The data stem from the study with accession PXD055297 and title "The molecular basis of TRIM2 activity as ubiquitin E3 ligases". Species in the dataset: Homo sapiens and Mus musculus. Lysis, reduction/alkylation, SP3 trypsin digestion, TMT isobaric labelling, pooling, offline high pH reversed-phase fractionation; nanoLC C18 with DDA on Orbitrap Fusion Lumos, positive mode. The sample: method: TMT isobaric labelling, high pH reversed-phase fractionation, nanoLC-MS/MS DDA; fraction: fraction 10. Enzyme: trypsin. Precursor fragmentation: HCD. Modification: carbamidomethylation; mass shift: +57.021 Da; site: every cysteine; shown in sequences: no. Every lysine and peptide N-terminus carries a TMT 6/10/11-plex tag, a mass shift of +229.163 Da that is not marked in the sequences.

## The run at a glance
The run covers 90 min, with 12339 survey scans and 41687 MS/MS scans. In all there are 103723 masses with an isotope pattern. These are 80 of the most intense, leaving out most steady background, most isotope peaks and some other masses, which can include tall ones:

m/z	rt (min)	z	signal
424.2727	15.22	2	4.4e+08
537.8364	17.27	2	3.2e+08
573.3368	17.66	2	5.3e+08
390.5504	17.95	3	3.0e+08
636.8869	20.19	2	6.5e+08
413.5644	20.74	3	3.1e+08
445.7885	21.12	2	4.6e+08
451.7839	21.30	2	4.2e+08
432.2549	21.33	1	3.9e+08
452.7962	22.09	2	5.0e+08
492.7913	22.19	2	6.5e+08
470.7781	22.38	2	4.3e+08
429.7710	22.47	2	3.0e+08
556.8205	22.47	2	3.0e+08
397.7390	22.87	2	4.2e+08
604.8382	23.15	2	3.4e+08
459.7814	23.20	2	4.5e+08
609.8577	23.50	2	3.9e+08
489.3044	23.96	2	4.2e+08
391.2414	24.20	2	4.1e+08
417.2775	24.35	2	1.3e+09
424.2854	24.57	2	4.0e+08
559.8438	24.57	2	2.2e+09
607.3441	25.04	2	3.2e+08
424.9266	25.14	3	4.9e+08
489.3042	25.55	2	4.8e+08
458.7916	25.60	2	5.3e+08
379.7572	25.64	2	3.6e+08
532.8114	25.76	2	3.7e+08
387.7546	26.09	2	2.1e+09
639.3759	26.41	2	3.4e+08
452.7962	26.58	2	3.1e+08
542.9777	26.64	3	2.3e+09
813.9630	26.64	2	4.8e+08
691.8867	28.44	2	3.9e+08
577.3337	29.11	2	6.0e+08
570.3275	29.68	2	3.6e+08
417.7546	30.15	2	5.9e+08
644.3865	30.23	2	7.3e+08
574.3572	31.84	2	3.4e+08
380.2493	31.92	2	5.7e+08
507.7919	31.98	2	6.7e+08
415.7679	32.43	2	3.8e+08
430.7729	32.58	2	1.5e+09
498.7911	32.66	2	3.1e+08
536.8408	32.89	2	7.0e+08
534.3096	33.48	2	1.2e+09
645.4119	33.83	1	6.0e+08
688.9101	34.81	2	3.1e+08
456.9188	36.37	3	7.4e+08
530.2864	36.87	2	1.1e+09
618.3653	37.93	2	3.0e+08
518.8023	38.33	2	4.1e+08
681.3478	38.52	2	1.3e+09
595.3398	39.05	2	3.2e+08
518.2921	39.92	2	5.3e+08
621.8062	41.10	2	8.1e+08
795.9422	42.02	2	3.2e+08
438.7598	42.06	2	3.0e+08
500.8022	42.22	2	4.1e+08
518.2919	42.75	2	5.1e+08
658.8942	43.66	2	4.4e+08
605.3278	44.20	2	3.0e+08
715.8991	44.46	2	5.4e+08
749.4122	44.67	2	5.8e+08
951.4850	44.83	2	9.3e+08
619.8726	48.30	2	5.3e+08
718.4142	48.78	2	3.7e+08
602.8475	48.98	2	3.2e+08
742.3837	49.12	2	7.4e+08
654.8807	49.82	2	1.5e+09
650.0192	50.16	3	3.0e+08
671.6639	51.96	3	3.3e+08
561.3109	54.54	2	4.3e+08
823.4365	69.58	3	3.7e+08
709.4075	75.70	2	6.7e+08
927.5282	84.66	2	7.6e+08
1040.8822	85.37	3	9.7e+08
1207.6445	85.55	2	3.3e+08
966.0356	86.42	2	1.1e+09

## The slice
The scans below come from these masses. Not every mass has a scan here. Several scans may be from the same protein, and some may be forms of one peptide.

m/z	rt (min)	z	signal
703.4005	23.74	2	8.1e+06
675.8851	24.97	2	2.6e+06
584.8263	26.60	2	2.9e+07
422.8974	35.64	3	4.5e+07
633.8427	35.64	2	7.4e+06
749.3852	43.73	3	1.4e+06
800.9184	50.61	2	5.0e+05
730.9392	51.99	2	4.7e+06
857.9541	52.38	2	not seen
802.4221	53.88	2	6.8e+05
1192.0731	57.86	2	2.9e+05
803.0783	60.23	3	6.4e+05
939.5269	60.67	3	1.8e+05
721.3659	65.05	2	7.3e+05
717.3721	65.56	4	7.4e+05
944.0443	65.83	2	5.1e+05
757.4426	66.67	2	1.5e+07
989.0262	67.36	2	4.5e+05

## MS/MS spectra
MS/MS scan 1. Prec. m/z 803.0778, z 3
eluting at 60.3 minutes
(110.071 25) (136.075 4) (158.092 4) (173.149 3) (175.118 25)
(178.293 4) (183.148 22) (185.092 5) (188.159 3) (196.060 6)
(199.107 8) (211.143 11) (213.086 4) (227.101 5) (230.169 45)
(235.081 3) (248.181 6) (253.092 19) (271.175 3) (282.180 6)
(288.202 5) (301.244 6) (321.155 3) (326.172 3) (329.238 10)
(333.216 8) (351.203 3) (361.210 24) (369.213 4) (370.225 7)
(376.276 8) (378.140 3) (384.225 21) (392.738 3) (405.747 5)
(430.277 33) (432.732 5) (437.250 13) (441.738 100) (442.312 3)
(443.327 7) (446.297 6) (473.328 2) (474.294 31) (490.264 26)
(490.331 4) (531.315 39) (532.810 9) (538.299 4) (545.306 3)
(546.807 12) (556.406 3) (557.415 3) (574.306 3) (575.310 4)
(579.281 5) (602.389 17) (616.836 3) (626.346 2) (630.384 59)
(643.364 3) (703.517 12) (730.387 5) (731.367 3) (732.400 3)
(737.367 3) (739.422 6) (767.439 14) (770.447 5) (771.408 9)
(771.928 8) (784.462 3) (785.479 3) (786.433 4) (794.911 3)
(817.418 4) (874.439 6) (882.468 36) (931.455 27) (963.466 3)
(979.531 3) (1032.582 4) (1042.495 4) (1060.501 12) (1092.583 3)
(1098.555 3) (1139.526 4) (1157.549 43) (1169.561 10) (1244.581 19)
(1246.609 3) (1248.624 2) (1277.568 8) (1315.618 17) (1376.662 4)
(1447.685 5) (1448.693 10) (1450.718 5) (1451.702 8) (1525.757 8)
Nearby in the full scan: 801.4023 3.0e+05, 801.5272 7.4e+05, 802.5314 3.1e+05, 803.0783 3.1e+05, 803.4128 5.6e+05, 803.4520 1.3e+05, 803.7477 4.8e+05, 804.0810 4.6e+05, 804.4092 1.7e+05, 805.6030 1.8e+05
Assigned peaks: 110.071 is imm(H); 158.092 is y1-NH3; 175.118 is y1; 183.148 is internal-PL-CO; 185.092 is internal-SP; 199.107 is internal-PE-CO; 211.143 is internal-PL; 213.086 is internal-DP; 227.101 is internal-PE; 230.169 is whole tag; 253.092 is internal-HD; 271.175 is y2-NH3; 282.180 is internal-PLA; 288.202 is y2; 326.172 is internal-DPL; 333.216 is a1; 361.210 is b1; 369.213 is internal-PLAS; 384.225 is b5²⁺; 430.277 is y4; 432.732 is b6-H2O²⁺; 441.738 is b6²⁺; 446.297 is a2; 474.294 is b2; 490.264 is b7²⁺; 531.315 is b3; 545.306 is y5; 546.807 is b8²⁺; 579.281 is y12²⁺; 602.389 is a4; 616.836 is b10-H2O²⁺; 630.384 is b4; 730.387 is y7; 767.439 is b5; 817.418 is y8; 874.439 is y9; 882.468 is b6; 931.455 is y10; 979.531 is b7; 1042.495 is y11-H2O; 1060.501 is y11; 1157.549 is y12; 1244.581 is y13; 1315.618 is y14; 1525.757 is y16
Best hit: MIGVHDPLASPEGGSGQDAALR - 99%
Protein: Collagen alpha-1(XXVI) chain (Col26a1, Q91VF6)

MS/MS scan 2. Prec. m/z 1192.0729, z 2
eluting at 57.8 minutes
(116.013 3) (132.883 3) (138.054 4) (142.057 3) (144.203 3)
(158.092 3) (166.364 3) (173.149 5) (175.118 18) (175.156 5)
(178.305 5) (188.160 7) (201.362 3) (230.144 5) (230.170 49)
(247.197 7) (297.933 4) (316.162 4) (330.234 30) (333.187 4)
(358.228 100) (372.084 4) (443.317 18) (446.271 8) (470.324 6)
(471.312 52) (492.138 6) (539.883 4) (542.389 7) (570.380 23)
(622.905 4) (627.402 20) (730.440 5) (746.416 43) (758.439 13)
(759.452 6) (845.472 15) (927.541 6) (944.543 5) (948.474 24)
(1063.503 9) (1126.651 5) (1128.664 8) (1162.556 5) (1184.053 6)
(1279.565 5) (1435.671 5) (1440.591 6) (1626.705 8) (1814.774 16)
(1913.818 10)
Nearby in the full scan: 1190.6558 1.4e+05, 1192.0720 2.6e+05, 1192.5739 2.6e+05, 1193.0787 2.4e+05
Assigned peaks: 158.092 is y1-NH3; 175.118 is y1; 230.170 is whole tag; 316.162 is y3-NH3; 330.234 is a1; 333.187 is y3; 358.228 is b1; 443.317 is a2; 446.271 is y4; 471.312 is b2; 492.138 is internal-CSED; 542.389 is a3; 570.380 is b3; 627.402 is b4; 746.416 is y7; 758.439 is b5; 845.472 is b6; 944.543 is b7; 948.474 is y9; 1063.503 is y10; 1279.565 is y12; 1435.671 is b11
Best hit: QIVGMSVCSEDSDATQLSAR - 99%
Protein: Deoxynucleotidyltransferase terminal-interacting protein 2 (Dnttip2, Q8R2M2)

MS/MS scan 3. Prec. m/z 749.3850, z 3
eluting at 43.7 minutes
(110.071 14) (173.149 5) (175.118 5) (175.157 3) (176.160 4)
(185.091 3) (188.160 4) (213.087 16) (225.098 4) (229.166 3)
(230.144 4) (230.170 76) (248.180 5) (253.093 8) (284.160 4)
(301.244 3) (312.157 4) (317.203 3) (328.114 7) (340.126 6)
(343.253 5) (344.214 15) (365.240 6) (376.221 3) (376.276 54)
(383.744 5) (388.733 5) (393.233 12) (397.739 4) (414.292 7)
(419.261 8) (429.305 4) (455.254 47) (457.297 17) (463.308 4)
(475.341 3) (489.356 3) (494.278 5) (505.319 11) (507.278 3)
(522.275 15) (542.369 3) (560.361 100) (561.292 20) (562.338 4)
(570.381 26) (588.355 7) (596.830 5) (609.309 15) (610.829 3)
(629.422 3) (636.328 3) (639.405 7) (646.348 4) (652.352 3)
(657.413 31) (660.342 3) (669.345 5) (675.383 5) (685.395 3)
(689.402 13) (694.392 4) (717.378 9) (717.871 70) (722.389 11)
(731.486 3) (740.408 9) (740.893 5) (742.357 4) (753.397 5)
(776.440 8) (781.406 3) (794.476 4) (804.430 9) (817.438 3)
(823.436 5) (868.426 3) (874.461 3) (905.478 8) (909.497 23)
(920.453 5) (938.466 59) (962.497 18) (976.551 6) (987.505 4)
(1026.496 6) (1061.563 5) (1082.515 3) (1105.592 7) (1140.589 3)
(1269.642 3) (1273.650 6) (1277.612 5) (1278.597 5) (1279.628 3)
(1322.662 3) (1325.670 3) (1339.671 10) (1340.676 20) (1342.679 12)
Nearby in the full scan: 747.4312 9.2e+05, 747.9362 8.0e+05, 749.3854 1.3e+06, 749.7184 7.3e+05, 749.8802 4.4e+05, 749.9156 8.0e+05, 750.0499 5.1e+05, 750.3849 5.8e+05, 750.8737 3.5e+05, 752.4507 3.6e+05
Assigned peaks: 110.071 is imm(H); 230.170 is whole tag; 312.157 is internal-PDV; 328.114 is internal-DPD; 340.126 is internal-SHD; 344.214 is b1; 376.276 is y1; 388.733 is b5-H2O²⁺; 397.739 is b5²⁺; 429.305 is a2; 455.254 is b6²⁺; 457.297 is b2; 505.319 is y2; 561.292 is b8²⁺; 570.381 is b3; 588.355 is y3-CH4SO; 610.829 is b9²⁺; 629.422 is a4; 639.405 is b4-H2O; 652.352 is y3; 657.413 is b4; 689.402 is y4-CH4SO; 753.397 is y4; 794.476 is b5; 804.430 is y5-CH4SO; 868.426 is y5; 905.478 is y6-CH4SO; 909.497 is b6; 962.497 is y7-CH4SO; 1026.496 is y7; 1061.563 is y8-CH4SO; 1273.650 is y10-CH4SO
Best hit: NILSHDPDVGTDTM(ox)EK - 99%
Protein: Zinc finger protein 280D (Znf280d, Q68FE8)
Further peaks fit a co-eluting peptide: YESLTDPSK [z=2] - 463.308 is y2; 522.275 is b2; 560.361 is y3; 609.309 is b3; 675.383 is y4; 722.389 is b4; 823.436 is b5; 938.466 is b6; 976.551 is y7; 1105.592 is y8

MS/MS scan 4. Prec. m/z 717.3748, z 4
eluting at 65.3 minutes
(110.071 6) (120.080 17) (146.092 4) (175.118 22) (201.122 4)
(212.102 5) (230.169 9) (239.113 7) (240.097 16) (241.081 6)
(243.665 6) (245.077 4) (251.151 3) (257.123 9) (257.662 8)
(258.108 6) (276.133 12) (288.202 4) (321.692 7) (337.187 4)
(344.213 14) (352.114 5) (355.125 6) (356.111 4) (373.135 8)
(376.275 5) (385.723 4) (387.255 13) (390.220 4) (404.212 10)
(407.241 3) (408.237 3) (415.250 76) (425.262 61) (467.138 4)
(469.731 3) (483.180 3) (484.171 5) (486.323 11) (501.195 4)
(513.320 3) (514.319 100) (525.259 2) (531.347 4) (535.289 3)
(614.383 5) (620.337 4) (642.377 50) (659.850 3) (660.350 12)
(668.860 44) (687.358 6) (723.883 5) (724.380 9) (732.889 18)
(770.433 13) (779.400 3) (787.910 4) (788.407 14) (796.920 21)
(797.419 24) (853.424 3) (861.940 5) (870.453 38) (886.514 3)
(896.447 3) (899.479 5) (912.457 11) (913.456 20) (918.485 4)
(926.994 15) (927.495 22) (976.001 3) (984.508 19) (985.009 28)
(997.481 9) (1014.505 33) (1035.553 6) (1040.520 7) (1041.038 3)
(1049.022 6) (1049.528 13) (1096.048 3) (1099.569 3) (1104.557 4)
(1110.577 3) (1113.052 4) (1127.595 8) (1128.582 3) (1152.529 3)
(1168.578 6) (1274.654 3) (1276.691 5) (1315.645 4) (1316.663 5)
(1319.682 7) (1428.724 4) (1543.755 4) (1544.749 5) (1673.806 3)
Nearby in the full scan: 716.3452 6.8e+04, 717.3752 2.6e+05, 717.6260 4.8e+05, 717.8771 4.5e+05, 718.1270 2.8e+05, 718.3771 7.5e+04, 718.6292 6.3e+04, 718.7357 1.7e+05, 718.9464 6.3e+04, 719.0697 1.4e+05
Assigned peaks: 110.071 is imm(H); 120.080 is imm(F); 175.118 is y1; 230.169 is whole tag; 240.097 is internal-QE-H2O; 245.077 is internal-ED; 251.151 is internal-HI; 257.123 is internal-QQ; 258.108 is internal-QE; 276.133 is internal-FQ; 288.202 is y2; 344.213 is b1; 355.125 is internal-QED-H2O; 373.135 is internal-QED; 387.255 is a2; 408.237 is y3-NH3; 415.250 is b2; 425.262 is y3; 486.323 is a3; 501.195 is internal-QQED; 514.319 is b3; 614.383 is a4; 620.337 is y10²⁺; 642.377 is b4; 659.850 is y11-H2O²⁺; 660.350 is y11-NH3²⁺; 668.860 is y11²⁺; 687.358 is y5; 723.883 is y12-H2O²⁺; 724.380 is y12-NH3²⁺; 732.889 is y12²⁺; 770.433 is b5; 787.910 is y13-H2O²⁺; 788.407 is y13-NH3²⁺; 796.920 is y13²⁺; 797.419 is y13²⁺ iso1; 861.940 is y14-NH3²⁺; 870.453 is y14²⁺; 899.479 is b6; 913.456 is y7; 918.485 is y15-NH3²⁺; 926.994 is y15²⁺; 927.495 is y15²⁺ iso1; 976.001 is y16-NH3²⁺; 984.508 is y16²⁺; 985.009 is y16²⁺ iso1; 997.481 is b7-NH3; 1014.505 is b7; 1040.520 is y17-NH3²⁺; 1049.022 is y17²⁺; 1049.528 is y17²⁺ iso1; 1113.052 is y18²⁺; 1127.595 is b8; 1168.578 is y19-NH3²⁺; 1274.654 is b9; 1319.682 is y11-NH3
Best hit: NAVQQEDLFQQPGLRPEFDHIR - 99%
Protein: Type II inositol 1,4,5-trisphosphate 5-phosphatase (Inpp5b, Q8K337)

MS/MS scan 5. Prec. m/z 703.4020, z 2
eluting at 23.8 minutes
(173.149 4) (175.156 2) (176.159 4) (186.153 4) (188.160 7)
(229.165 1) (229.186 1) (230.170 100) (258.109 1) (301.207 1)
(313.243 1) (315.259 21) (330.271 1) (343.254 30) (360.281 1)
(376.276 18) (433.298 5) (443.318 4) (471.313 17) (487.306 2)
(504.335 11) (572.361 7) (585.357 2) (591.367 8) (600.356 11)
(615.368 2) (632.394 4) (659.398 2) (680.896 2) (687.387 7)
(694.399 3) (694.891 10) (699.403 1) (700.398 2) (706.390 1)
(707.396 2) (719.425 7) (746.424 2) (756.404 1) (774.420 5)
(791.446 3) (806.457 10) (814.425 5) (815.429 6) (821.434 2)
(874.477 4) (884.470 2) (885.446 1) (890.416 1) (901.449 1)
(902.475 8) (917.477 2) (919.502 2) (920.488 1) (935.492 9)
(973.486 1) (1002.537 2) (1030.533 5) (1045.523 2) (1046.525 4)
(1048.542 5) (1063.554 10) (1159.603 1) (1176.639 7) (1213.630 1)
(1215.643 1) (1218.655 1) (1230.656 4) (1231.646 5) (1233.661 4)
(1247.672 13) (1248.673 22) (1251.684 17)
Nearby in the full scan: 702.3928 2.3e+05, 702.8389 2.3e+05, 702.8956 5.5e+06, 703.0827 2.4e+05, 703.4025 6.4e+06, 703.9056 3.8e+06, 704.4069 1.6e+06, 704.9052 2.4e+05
Assigned peaks: 230.170 is whole tag; 258.109 is internal-QE; 315.259 is a1; 343.254 is b1; 376.276 is y1; 443.318 is a2; 471.313 is b2; 487.306 is y2-NH3; 504.335 is y2; 572.361 is a3; 600.356 is b3; 615.368 is y3-NH3; 632.394 is y3; 687.387 is b4; 694.399 is precursor-H2O²⁺; 694.891 is precursor-NH3²⁺; 719.425 is y4; 746.424 is a5; 756.404 is b5-H2O; 774.420 is b5; 806.457 is y5; 884.470 is b6-H2O; 885.446 is b6-NH3; 902.475 is b6; 935.492 is y6; 1002.537 is a7; 1030.533 is b7; 1046.525 is y7-NH3; 1063.554 is y7
Best hit: LQESSQQK - 99%
Protein: Deoxynucleotidyltransferase terminal-interacting protein 2 (Dnttip2, Q8R2M2)
Further peaks fit a co-eluting peptide: LQNNDSAGK [z=2] - 433.298 is y2; 585.357 is b3; 591.367 is y4; 699.403 is b4; 706.390 is y5; 814.425 is b5

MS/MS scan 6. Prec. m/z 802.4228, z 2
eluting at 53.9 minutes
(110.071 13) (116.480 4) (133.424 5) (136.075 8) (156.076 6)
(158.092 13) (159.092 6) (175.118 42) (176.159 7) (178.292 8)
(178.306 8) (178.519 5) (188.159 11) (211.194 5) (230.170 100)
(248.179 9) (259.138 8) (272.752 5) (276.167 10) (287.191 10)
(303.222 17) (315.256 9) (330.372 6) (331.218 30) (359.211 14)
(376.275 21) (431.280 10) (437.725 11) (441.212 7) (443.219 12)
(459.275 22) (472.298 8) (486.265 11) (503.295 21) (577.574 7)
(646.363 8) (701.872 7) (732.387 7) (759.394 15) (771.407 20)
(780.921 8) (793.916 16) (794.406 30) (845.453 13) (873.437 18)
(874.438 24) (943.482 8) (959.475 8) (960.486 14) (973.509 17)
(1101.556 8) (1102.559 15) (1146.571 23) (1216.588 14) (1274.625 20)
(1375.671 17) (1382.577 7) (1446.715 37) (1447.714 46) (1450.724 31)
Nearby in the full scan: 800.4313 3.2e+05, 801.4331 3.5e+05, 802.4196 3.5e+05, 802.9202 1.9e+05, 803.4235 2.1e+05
Assigned peaks: 158.092 is y1-NH3; 159.092 is imm(W); 175.118 is y1; 230.170 is whole tag; 259.138 is y2-NH3; 276.167 is y2; 303.222 is a1; 331.218 is b1; 431.280 is a2; 459.275 is b2; 486.265 is y4-NH3; 503.295 is y4; 759.394 is b4; 793.916 is precursor-NH3²⁺; 845.453 is y7; 873.437 is b5; 959.475 is y8; 1101.556 is b7
Best hit: TQWNNVENLTR - 99%
Protein: Nectin-3 (Nectin3, Q9JLB9)

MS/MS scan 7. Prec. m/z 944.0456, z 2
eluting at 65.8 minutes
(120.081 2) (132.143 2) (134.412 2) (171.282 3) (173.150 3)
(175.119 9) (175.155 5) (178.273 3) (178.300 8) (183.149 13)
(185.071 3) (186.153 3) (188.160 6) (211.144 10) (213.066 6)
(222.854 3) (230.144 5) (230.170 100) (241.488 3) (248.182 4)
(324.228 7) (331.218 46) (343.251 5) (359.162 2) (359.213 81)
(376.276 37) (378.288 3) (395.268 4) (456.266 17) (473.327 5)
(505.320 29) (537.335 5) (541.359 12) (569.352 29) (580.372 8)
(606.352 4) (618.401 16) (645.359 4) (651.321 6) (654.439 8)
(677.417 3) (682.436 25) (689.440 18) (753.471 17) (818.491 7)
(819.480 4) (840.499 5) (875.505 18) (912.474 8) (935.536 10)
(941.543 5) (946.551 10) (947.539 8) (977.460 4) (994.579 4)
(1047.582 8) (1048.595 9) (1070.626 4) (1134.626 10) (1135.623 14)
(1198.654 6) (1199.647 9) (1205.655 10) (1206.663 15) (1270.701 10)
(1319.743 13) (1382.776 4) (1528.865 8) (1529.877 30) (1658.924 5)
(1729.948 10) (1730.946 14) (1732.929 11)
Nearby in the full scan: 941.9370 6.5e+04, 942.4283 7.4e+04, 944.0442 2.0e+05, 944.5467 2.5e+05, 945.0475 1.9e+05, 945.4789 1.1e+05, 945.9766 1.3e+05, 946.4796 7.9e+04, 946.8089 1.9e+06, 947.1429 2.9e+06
Assigned peaks: 183.149 is internal-PI-CO; 211.144 is internal-PI; 230.170 is whole tag; 324.228 is internal-PIL; 331.218 is a1; 359.213 is b1; 376.276 is y1; 395.268 is internal-PILA; 456.266 is b2; 505.320 is y2; 541.359 is a3; 569.352 is b3; 618.401 is y3; 654.439 is a4; 682.436 is b4; 689.440 is y4; 753.471 is b5; 818.491 is y5; 840.499 is b6; 875.505 is y6; 935.536 is precursor-NH3²⁺; 941.543 is b7; 946.551 is y7; 994.579 is b8-H2O; 1047.582 is y8; 1134.626 is y9; 1135.623 is y9 iso1; 1198.654 is b10; 1199.647 is b10 iso1; 1205.655 is y10; 1382.776 is b12; 1528.865 is y13
Best hit: EPILASTAGEAIEK - 99%
Protein: Transcription factor IIIB 90 kDa subunit (Brf1, Q8CFK2)

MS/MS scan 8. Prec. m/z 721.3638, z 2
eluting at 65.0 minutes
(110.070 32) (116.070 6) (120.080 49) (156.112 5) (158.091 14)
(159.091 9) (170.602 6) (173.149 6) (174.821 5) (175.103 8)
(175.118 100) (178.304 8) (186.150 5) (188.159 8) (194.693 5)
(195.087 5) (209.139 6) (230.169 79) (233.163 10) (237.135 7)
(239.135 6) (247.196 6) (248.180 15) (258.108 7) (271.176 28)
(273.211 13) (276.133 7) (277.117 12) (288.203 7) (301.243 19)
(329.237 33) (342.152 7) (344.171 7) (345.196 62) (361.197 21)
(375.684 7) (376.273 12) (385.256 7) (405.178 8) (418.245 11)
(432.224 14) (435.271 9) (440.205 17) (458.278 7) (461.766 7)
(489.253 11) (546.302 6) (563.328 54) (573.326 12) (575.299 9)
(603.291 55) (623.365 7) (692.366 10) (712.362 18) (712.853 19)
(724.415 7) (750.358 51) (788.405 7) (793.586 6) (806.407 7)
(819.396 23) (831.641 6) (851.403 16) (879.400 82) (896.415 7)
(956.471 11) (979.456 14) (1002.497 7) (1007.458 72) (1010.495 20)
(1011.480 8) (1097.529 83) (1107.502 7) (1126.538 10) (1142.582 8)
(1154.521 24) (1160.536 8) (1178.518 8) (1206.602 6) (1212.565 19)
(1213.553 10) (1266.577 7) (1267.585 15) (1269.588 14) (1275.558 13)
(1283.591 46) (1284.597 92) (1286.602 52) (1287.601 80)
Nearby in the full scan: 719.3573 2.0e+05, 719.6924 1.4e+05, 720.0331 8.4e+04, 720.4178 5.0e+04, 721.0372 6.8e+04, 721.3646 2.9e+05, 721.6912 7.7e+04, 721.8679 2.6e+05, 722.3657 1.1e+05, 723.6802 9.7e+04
Assigned peaks: 120.080 is imm(F); 158.091 is y1-NH3; 175.118 is y1; 230.169 is whole tag; 258.108 is internal-EQ; 271.176 is y2-NH3; 276.133 is internal-QF; 277.117 is internal-FE; 288.203 is y2; 345.196 is b1; 405.178 is internal-FEQ; 418.245 is y3-NH3; 432.224 is b2; 435.271 is y3; 489.253 is b3; 546.302 is y4-NH3; 563.328 is y4; 575.299 is a4; 603.291 is b4; 692.366 is y5; 712.362 is precursor-H2O²⁺; 712.853 is precursor-NH3²⁺; 750.358 is b5; 851.403 is a6; 879.400 is b6; 979.456 is a7; 1007.458 is b7; 1010.495 is y8; 1097.529 is y9; 1126.538 is a8; 1154.521 is b8
Best hit: DSGNFEQFLR - 99%
Protein: Ribosomal protein eL22-like 1 (Rpl22l1, Q9D7S7)

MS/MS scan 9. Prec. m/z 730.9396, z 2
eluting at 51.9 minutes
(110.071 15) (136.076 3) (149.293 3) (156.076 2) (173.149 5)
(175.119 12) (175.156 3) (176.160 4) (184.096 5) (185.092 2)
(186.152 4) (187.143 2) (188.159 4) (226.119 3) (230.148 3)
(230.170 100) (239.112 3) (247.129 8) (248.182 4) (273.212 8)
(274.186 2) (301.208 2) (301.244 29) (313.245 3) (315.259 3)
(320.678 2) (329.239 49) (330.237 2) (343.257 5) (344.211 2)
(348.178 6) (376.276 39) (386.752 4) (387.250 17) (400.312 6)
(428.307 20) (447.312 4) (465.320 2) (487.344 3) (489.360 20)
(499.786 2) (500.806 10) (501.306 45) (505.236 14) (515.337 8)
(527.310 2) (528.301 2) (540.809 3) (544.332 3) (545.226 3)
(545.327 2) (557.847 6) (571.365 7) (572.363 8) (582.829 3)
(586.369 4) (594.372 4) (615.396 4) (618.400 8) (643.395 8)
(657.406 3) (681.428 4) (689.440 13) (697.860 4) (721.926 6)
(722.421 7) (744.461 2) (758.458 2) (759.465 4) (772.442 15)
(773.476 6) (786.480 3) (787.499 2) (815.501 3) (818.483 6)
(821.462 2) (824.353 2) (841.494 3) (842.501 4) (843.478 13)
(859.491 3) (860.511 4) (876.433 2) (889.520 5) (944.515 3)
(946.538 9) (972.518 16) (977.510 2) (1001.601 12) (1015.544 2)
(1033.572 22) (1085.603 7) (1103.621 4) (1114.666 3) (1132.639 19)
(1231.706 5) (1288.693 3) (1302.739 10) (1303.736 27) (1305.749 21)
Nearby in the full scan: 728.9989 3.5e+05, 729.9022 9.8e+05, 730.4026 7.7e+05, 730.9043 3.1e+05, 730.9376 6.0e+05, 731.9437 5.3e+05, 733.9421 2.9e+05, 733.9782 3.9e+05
Assigned peaks: 230.170 is whole tag; 301.244 is a1; 329.239 is b1; 376.276 is y1; 400.312 is a2; 428.307 is b2; 487.344 is a3; 489.360 is y2; 515.337 is b3; 572.363 is b4; 618.400 is y3; 643.395 is b5; 689.440 is y4; 722.421 is precursor-NH3²⁺; 772.442 is b6; 818.483 is y5; 843.478 is b7; 889.520 is y6; 946.538 is y7; 972.518 is b8; 1033.572 is y8; 1085.603 is b9; 1132.639 is y9
Best hit: VVSGAEAELK - 99%
Protein: Obscurin-like protein 1 (Obsl1, D3YYU8)

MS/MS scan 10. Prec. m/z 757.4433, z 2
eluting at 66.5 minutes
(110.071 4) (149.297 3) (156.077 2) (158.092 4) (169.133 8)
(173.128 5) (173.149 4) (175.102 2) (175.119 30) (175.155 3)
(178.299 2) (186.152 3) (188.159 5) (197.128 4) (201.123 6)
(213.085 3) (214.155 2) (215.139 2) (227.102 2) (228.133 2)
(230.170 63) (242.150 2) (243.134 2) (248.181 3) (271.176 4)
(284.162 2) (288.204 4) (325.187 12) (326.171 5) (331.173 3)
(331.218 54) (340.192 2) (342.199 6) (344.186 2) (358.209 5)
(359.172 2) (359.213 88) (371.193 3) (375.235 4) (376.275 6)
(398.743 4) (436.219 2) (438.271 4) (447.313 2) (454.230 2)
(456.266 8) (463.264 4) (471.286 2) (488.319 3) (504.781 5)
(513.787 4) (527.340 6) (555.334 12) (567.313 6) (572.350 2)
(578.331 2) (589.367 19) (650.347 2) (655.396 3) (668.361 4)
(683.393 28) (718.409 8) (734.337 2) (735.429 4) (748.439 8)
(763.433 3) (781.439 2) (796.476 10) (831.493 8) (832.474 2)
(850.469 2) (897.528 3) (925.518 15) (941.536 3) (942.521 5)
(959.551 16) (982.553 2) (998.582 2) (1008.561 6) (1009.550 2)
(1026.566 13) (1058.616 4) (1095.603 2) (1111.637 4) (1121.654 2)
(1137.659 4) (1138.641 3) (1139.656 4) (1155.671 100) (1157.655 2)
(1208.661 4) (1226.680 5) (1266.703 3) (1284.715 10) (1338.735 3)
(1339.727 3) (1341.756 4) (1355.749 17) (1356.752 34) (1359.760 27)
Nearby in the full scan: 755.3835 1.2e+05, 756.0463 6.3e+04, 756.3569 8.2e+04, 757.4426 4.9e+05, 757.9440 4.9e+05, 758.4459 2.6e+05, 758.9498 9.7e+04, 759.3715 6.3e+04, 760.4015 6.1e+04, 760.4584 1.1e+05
Assigned peaks: 158.092 is y1-NH3; 169.133 is internal-PV-CO; 173.128 is internal-LS-CO; 175.119 is y1; 197.128 is internal-PV; 201.123 is internal-LS; 214.155 is internal-QL-CO; 215.139 is internal-TL; 228.133 is internal-VQ; 230.170 is whole tag; 242.150 is internal-QL; 243.134 is internal-LE; 271.176 is y2-NH3; 288.204 is y2; 325.187 is internal-PVQ; 331.218 is a1; 358.209 is y3-NH3; 359.213 is b1; 371.193 is internal-QLE; 375.235 is y3; 438.271 is internal-PVQL; 456.266 is b2; 488.319 is y4; 527.340 is a3; 555.334 is b3; 567.313 is internal-PVQLE; 589.367 is y5; 655.396 is a4; 668.361 is internal-PVQLET; 683.393 is b4; 718.409 is y6; 748.439 is precursor-H2O²⁺; 796.476 is b5; 831.493 is y7; 897.528 is a6; 925.518 is b6; 941.536 is y8-H2O; 942.521 is y8-NH3; 959.551 is y8; 1008.561 is b7-H2O; 1026.566 is b7; 1058.616 is y9; 1137.659 is y10-H2O; 1138.641 is y10-NH3; 1139.656 is b8; 1155.671 is y10; 1208.661 is b9-H2O; 1226.680 is b9
Best hit: EPVQLETLSIR - 99%
Protein: Small nuclear ribonucleoprotein Sm D1 (Snrpd1, P62315)

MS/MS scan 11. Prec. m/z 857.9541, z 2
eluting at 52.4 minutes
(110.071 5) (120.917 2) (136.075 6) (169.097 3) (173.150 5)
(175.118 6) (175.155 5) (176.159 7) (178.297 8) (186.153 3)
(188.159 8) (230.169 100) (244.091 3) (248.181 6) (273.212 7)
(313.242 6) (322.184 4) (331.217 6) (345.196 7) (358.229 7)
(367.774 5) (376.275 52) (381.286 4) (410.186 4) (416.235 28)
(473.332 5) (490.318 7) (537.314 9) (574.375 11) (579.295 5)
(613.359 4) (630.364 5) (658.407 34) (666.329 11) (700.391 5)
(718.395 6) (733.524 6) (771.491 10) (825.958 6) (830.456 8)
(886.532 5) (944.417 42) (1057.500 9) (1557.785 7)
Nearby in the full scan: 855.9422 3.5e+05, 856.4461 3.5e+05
Assigned peaks: 136.075 is imm(Y); 169.097 is internal-PA; 230.169 is whole tag; 273.212 is a1; 376.275 is y1; 416.235 is b2; 490.318 is y2; 579.295 is b3; 658.407 is y4; 666.329 is b4; 771.491 is y5; 944.417 is b6; 1057.500 is b7
Best hit: ADYSYDLPANK - 99%
Protein: Striatin-3 (Strn3, Q9ERG2)

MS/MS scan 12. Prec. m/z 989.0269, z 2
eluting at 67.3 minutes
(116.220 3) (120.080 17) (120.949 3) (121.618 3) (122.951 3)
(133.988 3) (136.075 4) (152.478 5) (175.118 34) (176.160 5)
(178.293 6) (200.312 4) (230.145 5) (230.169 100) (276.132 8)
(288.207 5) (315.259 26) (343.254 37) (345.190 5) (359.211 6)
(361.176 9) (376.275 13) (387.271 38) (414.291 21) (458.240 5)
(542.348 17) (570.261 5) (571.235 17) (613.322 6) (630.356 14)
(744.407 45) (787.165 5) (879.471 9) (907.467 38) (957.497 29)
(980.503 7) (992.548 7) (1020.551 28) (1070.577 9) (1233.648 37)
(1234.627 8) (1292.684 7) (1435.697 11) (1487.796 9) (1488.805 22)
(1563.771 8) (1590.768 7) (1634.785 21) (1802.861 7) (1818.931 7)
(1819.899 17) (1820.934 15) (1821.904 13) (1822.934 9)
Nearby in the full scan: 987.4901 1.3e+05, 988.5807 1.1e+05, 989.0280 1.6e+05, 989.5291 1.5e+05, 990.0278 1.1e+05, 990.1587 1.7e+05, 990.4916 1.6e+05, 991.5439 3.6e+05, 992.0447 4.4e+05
Assigned peaks: 136.075 is imm(Y); 175.118 is y1; 230.169 is whole tag; 288.207 is y2; 315.259 is a1; 343.254 is b1; 387.271 is y3; 414.291 is b2; 542.348 is b3; 571.235 is internal-PTQ(deam)QD; 613.322 is y5-NH3; 630.356 is y5; 744.407 is b5; 879.471 is a6; 907.467 is b6; 957.497 is y8; 980.503 is precursor-NH3²⁺; 1020.551 is b7; 1070.577 is y9; 1233.648 is y10; 1435.697 is y12; 1563.771 is y13; 1590.768 is b12; 1634.785 is y14
Best hit: IAQSDYIPTQ(deam)QDVLR - 95%
Protein: Guanine nucleotide-binding protein G(i) subunit alpha-2 (Gnai2, P08752)

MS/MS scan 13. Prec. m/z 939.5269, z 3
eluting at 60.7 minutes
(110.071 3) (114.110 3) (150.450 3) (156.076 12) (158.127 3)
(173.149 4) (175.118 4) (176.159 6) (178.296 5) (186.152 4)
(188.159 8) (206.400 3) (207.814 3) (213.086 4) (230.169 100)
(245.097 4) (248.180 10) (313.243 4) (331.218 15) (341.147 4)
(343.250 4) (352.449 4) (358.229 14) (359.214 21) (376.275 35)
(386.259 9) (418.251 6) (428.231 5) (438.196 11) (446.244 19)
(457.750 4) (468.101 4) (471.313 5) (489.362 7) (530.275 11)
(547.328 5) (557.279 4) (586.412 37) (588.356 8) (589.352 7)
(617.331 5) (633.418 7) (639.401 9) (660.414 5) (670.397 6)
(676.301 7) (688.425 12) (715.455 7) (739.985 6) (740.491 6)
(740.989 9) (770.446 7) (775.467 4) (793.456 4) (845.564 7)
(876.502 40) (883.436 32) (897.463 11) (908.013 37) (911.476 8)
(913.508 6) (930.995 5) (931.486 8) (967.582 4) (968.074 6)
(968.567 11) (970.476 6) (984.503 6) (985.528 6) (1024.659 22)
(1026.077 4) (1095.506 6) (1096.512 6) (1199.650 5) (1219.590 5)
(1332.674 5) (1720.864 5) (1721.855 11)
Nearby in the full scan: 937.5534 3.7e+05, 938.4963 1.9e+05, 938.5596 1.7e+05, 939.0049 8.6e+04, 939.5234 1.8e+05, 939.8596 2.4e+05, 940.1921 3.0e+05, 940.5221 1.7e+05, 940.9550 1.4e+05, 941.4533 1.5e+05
Assigned peaks: 230.169 is whole tag; 331.218 is a1; 341.147 is internal-PQD; 358.229 is y4²⁺; 359.214 is b1; 376.275 is y1; 418.251 is a2; 428.231 is b2-H2O; 438.196 is internal-PPQD; 446.244 is b2; 489.362 is y2; 586.412 is y3; 715.455 is y4; 739.985 is y9²⁺; 740.491 is y9²⁺ iso1; 740.989 is y9²⁺ iso2; 883.436 is b6; 967.582 is y13²⁺; 1024.659 is y7; 1095.506 is b8; 1096.512 is b8 iso1
Best hit: ESPPQDPDENPKPVLEPLK - 99%
Protein: Obscurin-like protein 1 (Obsl1, D3YYU8)

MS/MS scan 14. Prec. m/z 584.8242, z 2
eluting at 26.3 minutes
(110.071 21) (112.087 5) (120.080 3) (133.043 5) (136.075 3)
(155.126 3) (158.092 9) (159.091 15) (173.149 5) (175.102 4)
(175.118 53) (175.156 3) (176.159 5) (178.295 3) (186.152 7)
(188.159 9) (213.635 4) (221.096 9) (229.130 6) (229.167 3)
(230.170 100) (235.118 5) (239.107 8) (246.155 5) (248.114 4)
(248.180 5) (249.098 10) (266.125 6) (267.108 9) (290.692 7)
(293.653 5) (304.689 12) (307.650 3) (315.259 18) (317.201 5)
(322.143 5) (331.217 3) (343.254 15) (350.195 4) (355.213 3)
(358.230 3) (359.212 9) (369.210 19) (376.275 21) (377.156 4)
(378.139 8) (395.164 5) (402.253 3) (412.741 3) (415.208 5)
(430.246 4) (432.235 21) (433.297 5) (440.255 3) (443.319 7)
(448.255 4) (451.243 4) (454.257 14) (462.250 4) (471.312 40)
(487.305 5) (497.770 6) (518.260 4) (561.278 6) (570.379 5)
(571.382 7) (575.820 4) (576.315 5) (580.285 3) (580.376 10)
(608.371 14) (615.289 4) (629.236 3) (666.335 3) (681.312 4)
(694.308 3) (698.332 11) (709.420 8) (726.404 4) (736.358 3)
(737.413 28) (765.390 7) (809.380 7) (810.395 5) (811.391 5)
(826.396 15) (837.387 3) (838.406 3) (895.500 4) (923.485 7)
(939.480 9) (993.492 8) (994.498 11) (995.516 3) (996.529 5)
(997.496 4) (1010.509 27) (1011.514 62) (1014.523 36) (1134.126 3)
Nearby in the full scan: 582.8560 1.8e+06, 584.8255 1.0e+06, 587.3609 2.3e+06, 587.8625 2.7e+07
Assigned peaks: 110.071 is imm(H); 112.087 is imm(R-NH3); 158.092 is y1-NH3; 159.091 is imm(W); 175.118 is y1; 229.130 is y2-NH3; 230.170 is whole tag; 246.155 is y2; 315.259 is a1; 343.254 is b1; 369.210 is b4²⁺; 377.156 is internal-QHE-H2O; 395.164 is internal-QHE; 415.208 is y3-NH3; 432.235 is y3; 443.319 is a2; 462.250 is b5²⁺; 471.312 is b2; 497.770 is b6²⁺; 561.278 is y4; 575.820 is precursor-H2O²⁺; 576.315 is precursor-NH3²⁺; 580.376 is a3; 608.371 is b3; 681.312 is y5-NH3; 698.332 is y5; 709.420 is a4; 737.413 is b4; 826.396 is y6; 895.500 is a5; 923.485 is b5
Best hit: IQHEWAR - 80%; alternatively LQHEWAR - 20%
The I/L forms fit the peaks equally well.
Protein: Striatin-3 (Strn3, Q9ERG2) (or a close relative)

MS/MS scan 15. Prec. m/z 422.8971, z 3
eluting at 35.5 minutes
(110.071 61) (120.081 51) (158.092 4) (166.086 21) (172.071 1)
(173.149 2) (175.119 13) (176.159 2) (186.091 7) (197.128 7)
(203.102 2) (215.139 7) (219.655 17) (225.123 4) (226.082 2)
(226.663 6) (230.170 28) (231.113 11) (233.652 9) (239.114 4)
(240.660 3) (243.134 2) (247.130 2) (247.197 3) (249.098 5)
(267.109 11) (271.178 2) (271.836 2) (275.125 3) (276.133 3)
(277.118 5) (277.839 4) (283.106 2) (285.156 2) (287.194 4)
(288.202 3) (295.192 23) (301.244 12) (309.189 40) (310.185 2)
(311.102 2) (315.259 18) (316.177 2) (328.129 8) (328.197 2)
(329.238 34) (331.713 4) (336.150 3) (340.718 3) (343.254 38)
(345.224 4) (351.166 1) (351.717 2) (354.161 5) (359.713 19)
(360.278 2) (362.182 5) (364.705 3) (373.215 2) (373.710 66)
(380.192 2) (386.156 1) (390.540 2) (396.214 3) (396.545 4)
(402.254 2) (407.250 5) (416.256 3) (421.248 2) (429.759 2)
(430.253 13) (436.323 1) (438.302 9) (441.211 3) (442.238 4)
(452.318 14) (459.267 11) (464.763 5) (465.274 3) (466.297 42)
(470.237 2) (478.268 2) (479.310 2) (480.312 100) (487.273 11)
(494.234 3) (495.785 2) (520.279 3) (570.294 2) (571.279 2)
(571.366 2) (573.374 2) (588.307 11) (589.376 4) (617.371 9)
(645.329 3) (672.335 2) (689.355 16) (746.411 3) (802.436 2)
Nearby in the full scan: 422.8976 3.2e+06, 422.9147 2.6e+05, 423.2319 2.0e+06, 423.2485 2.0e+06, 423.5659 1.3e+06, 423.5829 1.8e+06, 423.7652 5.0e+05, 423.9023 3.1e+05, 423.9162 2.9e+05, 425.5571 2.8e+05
Assigned peaks: 110.071 is imm(H); 120.081 is imm(F); 166.086 is y1; 215.139 is internal-EL-CO; 225.123 is internal-EL-H2O; 230.170 is whole tag; 239.114 is internal-HE-CO; 240.660 is b2²⁺; 243.134 is internal-EL; 247.130 is internal-HH-CO; 249.098 is internal-HE-H2O; 267.109 is internal-HE; 275.125 is internal-HH; 276.133 is y2-H2O; 277.118 is y2-NH3; 309.189 is b3²⁺; 315.259 is a1; 343.254 is b1; 362.182 is internal-HEL-H2O; 364.705 is b4-H2O²⁺; 373.710 is b4²⁺; 380.192 is internal-HEL; 421.248 is b5-H2O²⁺; 430.253 is b5²⁺; 452.318 is a2; 478.268 is b6-H2O²⁺; 480.312 is b2; 487.273 is b6²⁺; 494.234 is internal-HELN; 589.376 is a3; 617.371 is b3; 746.411 is b4
Best hit: IHHELNQF - 98%
Protein: Erlin-2 (Erlin2, Q8BFZ9) (or a close relative)

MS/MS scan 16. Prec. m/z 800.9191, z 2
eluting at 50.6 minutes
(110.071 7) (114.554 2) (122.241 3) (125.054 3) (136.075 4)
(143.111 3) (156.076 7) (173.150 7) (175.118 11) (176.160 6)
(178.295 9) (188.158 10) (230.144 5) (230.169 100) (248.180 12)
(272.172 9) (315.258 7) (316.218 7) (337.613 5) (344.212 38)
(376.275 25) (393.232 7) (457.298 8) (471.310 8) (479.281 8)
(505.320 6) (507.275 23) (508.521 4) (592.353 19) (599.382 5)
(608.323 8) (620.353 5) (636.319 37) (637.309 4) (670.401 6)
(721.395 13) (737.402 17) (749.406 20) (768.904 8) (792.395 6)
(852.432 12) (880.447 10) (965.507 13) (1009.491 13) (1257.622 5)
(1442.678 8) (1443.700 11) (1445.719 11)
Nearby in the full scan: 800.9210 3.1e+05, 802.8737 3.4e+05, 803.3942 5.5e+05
Assigned peaks: 136.075 is imm(Y); 230.169 is whole tag; 316.218 is a1; 344.212 is b1; 376.275 is y1; 479.281 is a2; 505.320 is y2; 507.275 is b2; 592.353 is y3; 608.323 is a3; 636.319 is b3; 721.395 is y4; 749.406 is b4; 792.395 is precursor-NH3²⁺; 852.432 is y5; 880.447 is b5; 965.507 is y6; 1009.491 is b6; 1257.622 is y8
Best hit: NYELMESEK - 99%
Protein: Erlin-2 (Erlin2, Q8BFZ9)

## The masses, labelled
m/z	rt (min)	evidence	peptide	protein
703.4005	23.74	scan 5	LQESSQQK	Dnttip2
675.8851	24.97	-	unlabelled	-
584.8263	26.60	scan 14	IQHEWAR (I or L uncertain)	Strn3 (or a close relative)
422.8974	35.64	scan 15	IHHELNQF	Erlin2 (or a close relative)
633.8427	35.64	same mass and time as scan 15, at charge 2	IHHELNQF	Erlin2 (or a close relative)
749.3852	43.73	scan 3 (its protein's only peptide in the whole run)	NILSHDPDVGTDTM(ox)EK	Znf280d (rests on one peptide)
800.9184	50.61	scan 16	NYELMESEK	Erlin2
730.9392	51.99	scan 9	VVSGAEAELK	Obsl1
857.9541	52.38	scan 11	ADYSYDLPANK	Strn3
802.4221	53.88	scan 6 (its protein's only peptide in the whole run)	TQWNNVENLTR	Nectin3 (rests on one peptide)
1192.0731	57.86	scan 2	QIVGMSVCSEDSDATQLSAR	Dnttip2
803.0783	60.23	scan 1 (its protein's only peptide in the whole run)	MIGVHDPLASPEGGSGQDAALR	Col26a1 (rests on one peptide)
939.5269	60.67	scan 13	ESPPQDPDENPKPVLEPLK	Obsl1
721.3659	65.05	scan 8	DSGNFEQFLR	Rpl22l1
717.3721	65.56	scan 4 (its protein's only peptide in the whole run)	NAVQQEDLFQQPGLRPEFDHIR	Inpp5b (rests on one peptide)
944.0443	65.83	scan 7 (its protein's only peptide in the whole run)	EPILASTAGEAIEK	Brf1 (rests on one peptide)
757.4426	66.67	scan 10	EPVQLETLSIR	Snrpd1
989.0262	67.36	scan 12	IAQSDYIPTQ(deam)QDVLR	Gnai2

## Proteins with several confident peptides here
- Scans 2 and 5: 2 peptides of Deoxynucleotidyltransferase terminal-interacting protein 2 (Dnttip2, Q8R2M2). These scans cover residues 13-20 and 218-237 of its 758 residues.
- Scans 9 and 13: 2 peptides of Obscurin-like protein 1 (Obsl1, D3YYU8). These scans cover residues 23-32 and 231-249 of its 1804 residues.
- Scans 11 and 14: 2 peptides of Striatin-3 (Strn3, Q9ERG2). These scans cover residues 72-78 and 452-462 of its 796 residues. 1 of the peptides could also come from a close relative.
- Scans 15 and 16: 2 peptides of Erlin-2 (Erlin2, Q8BFZ9). These scans cover residues 120-127 and 182-190 of its 340 residues. 1 of the peptides could also come from a close relative.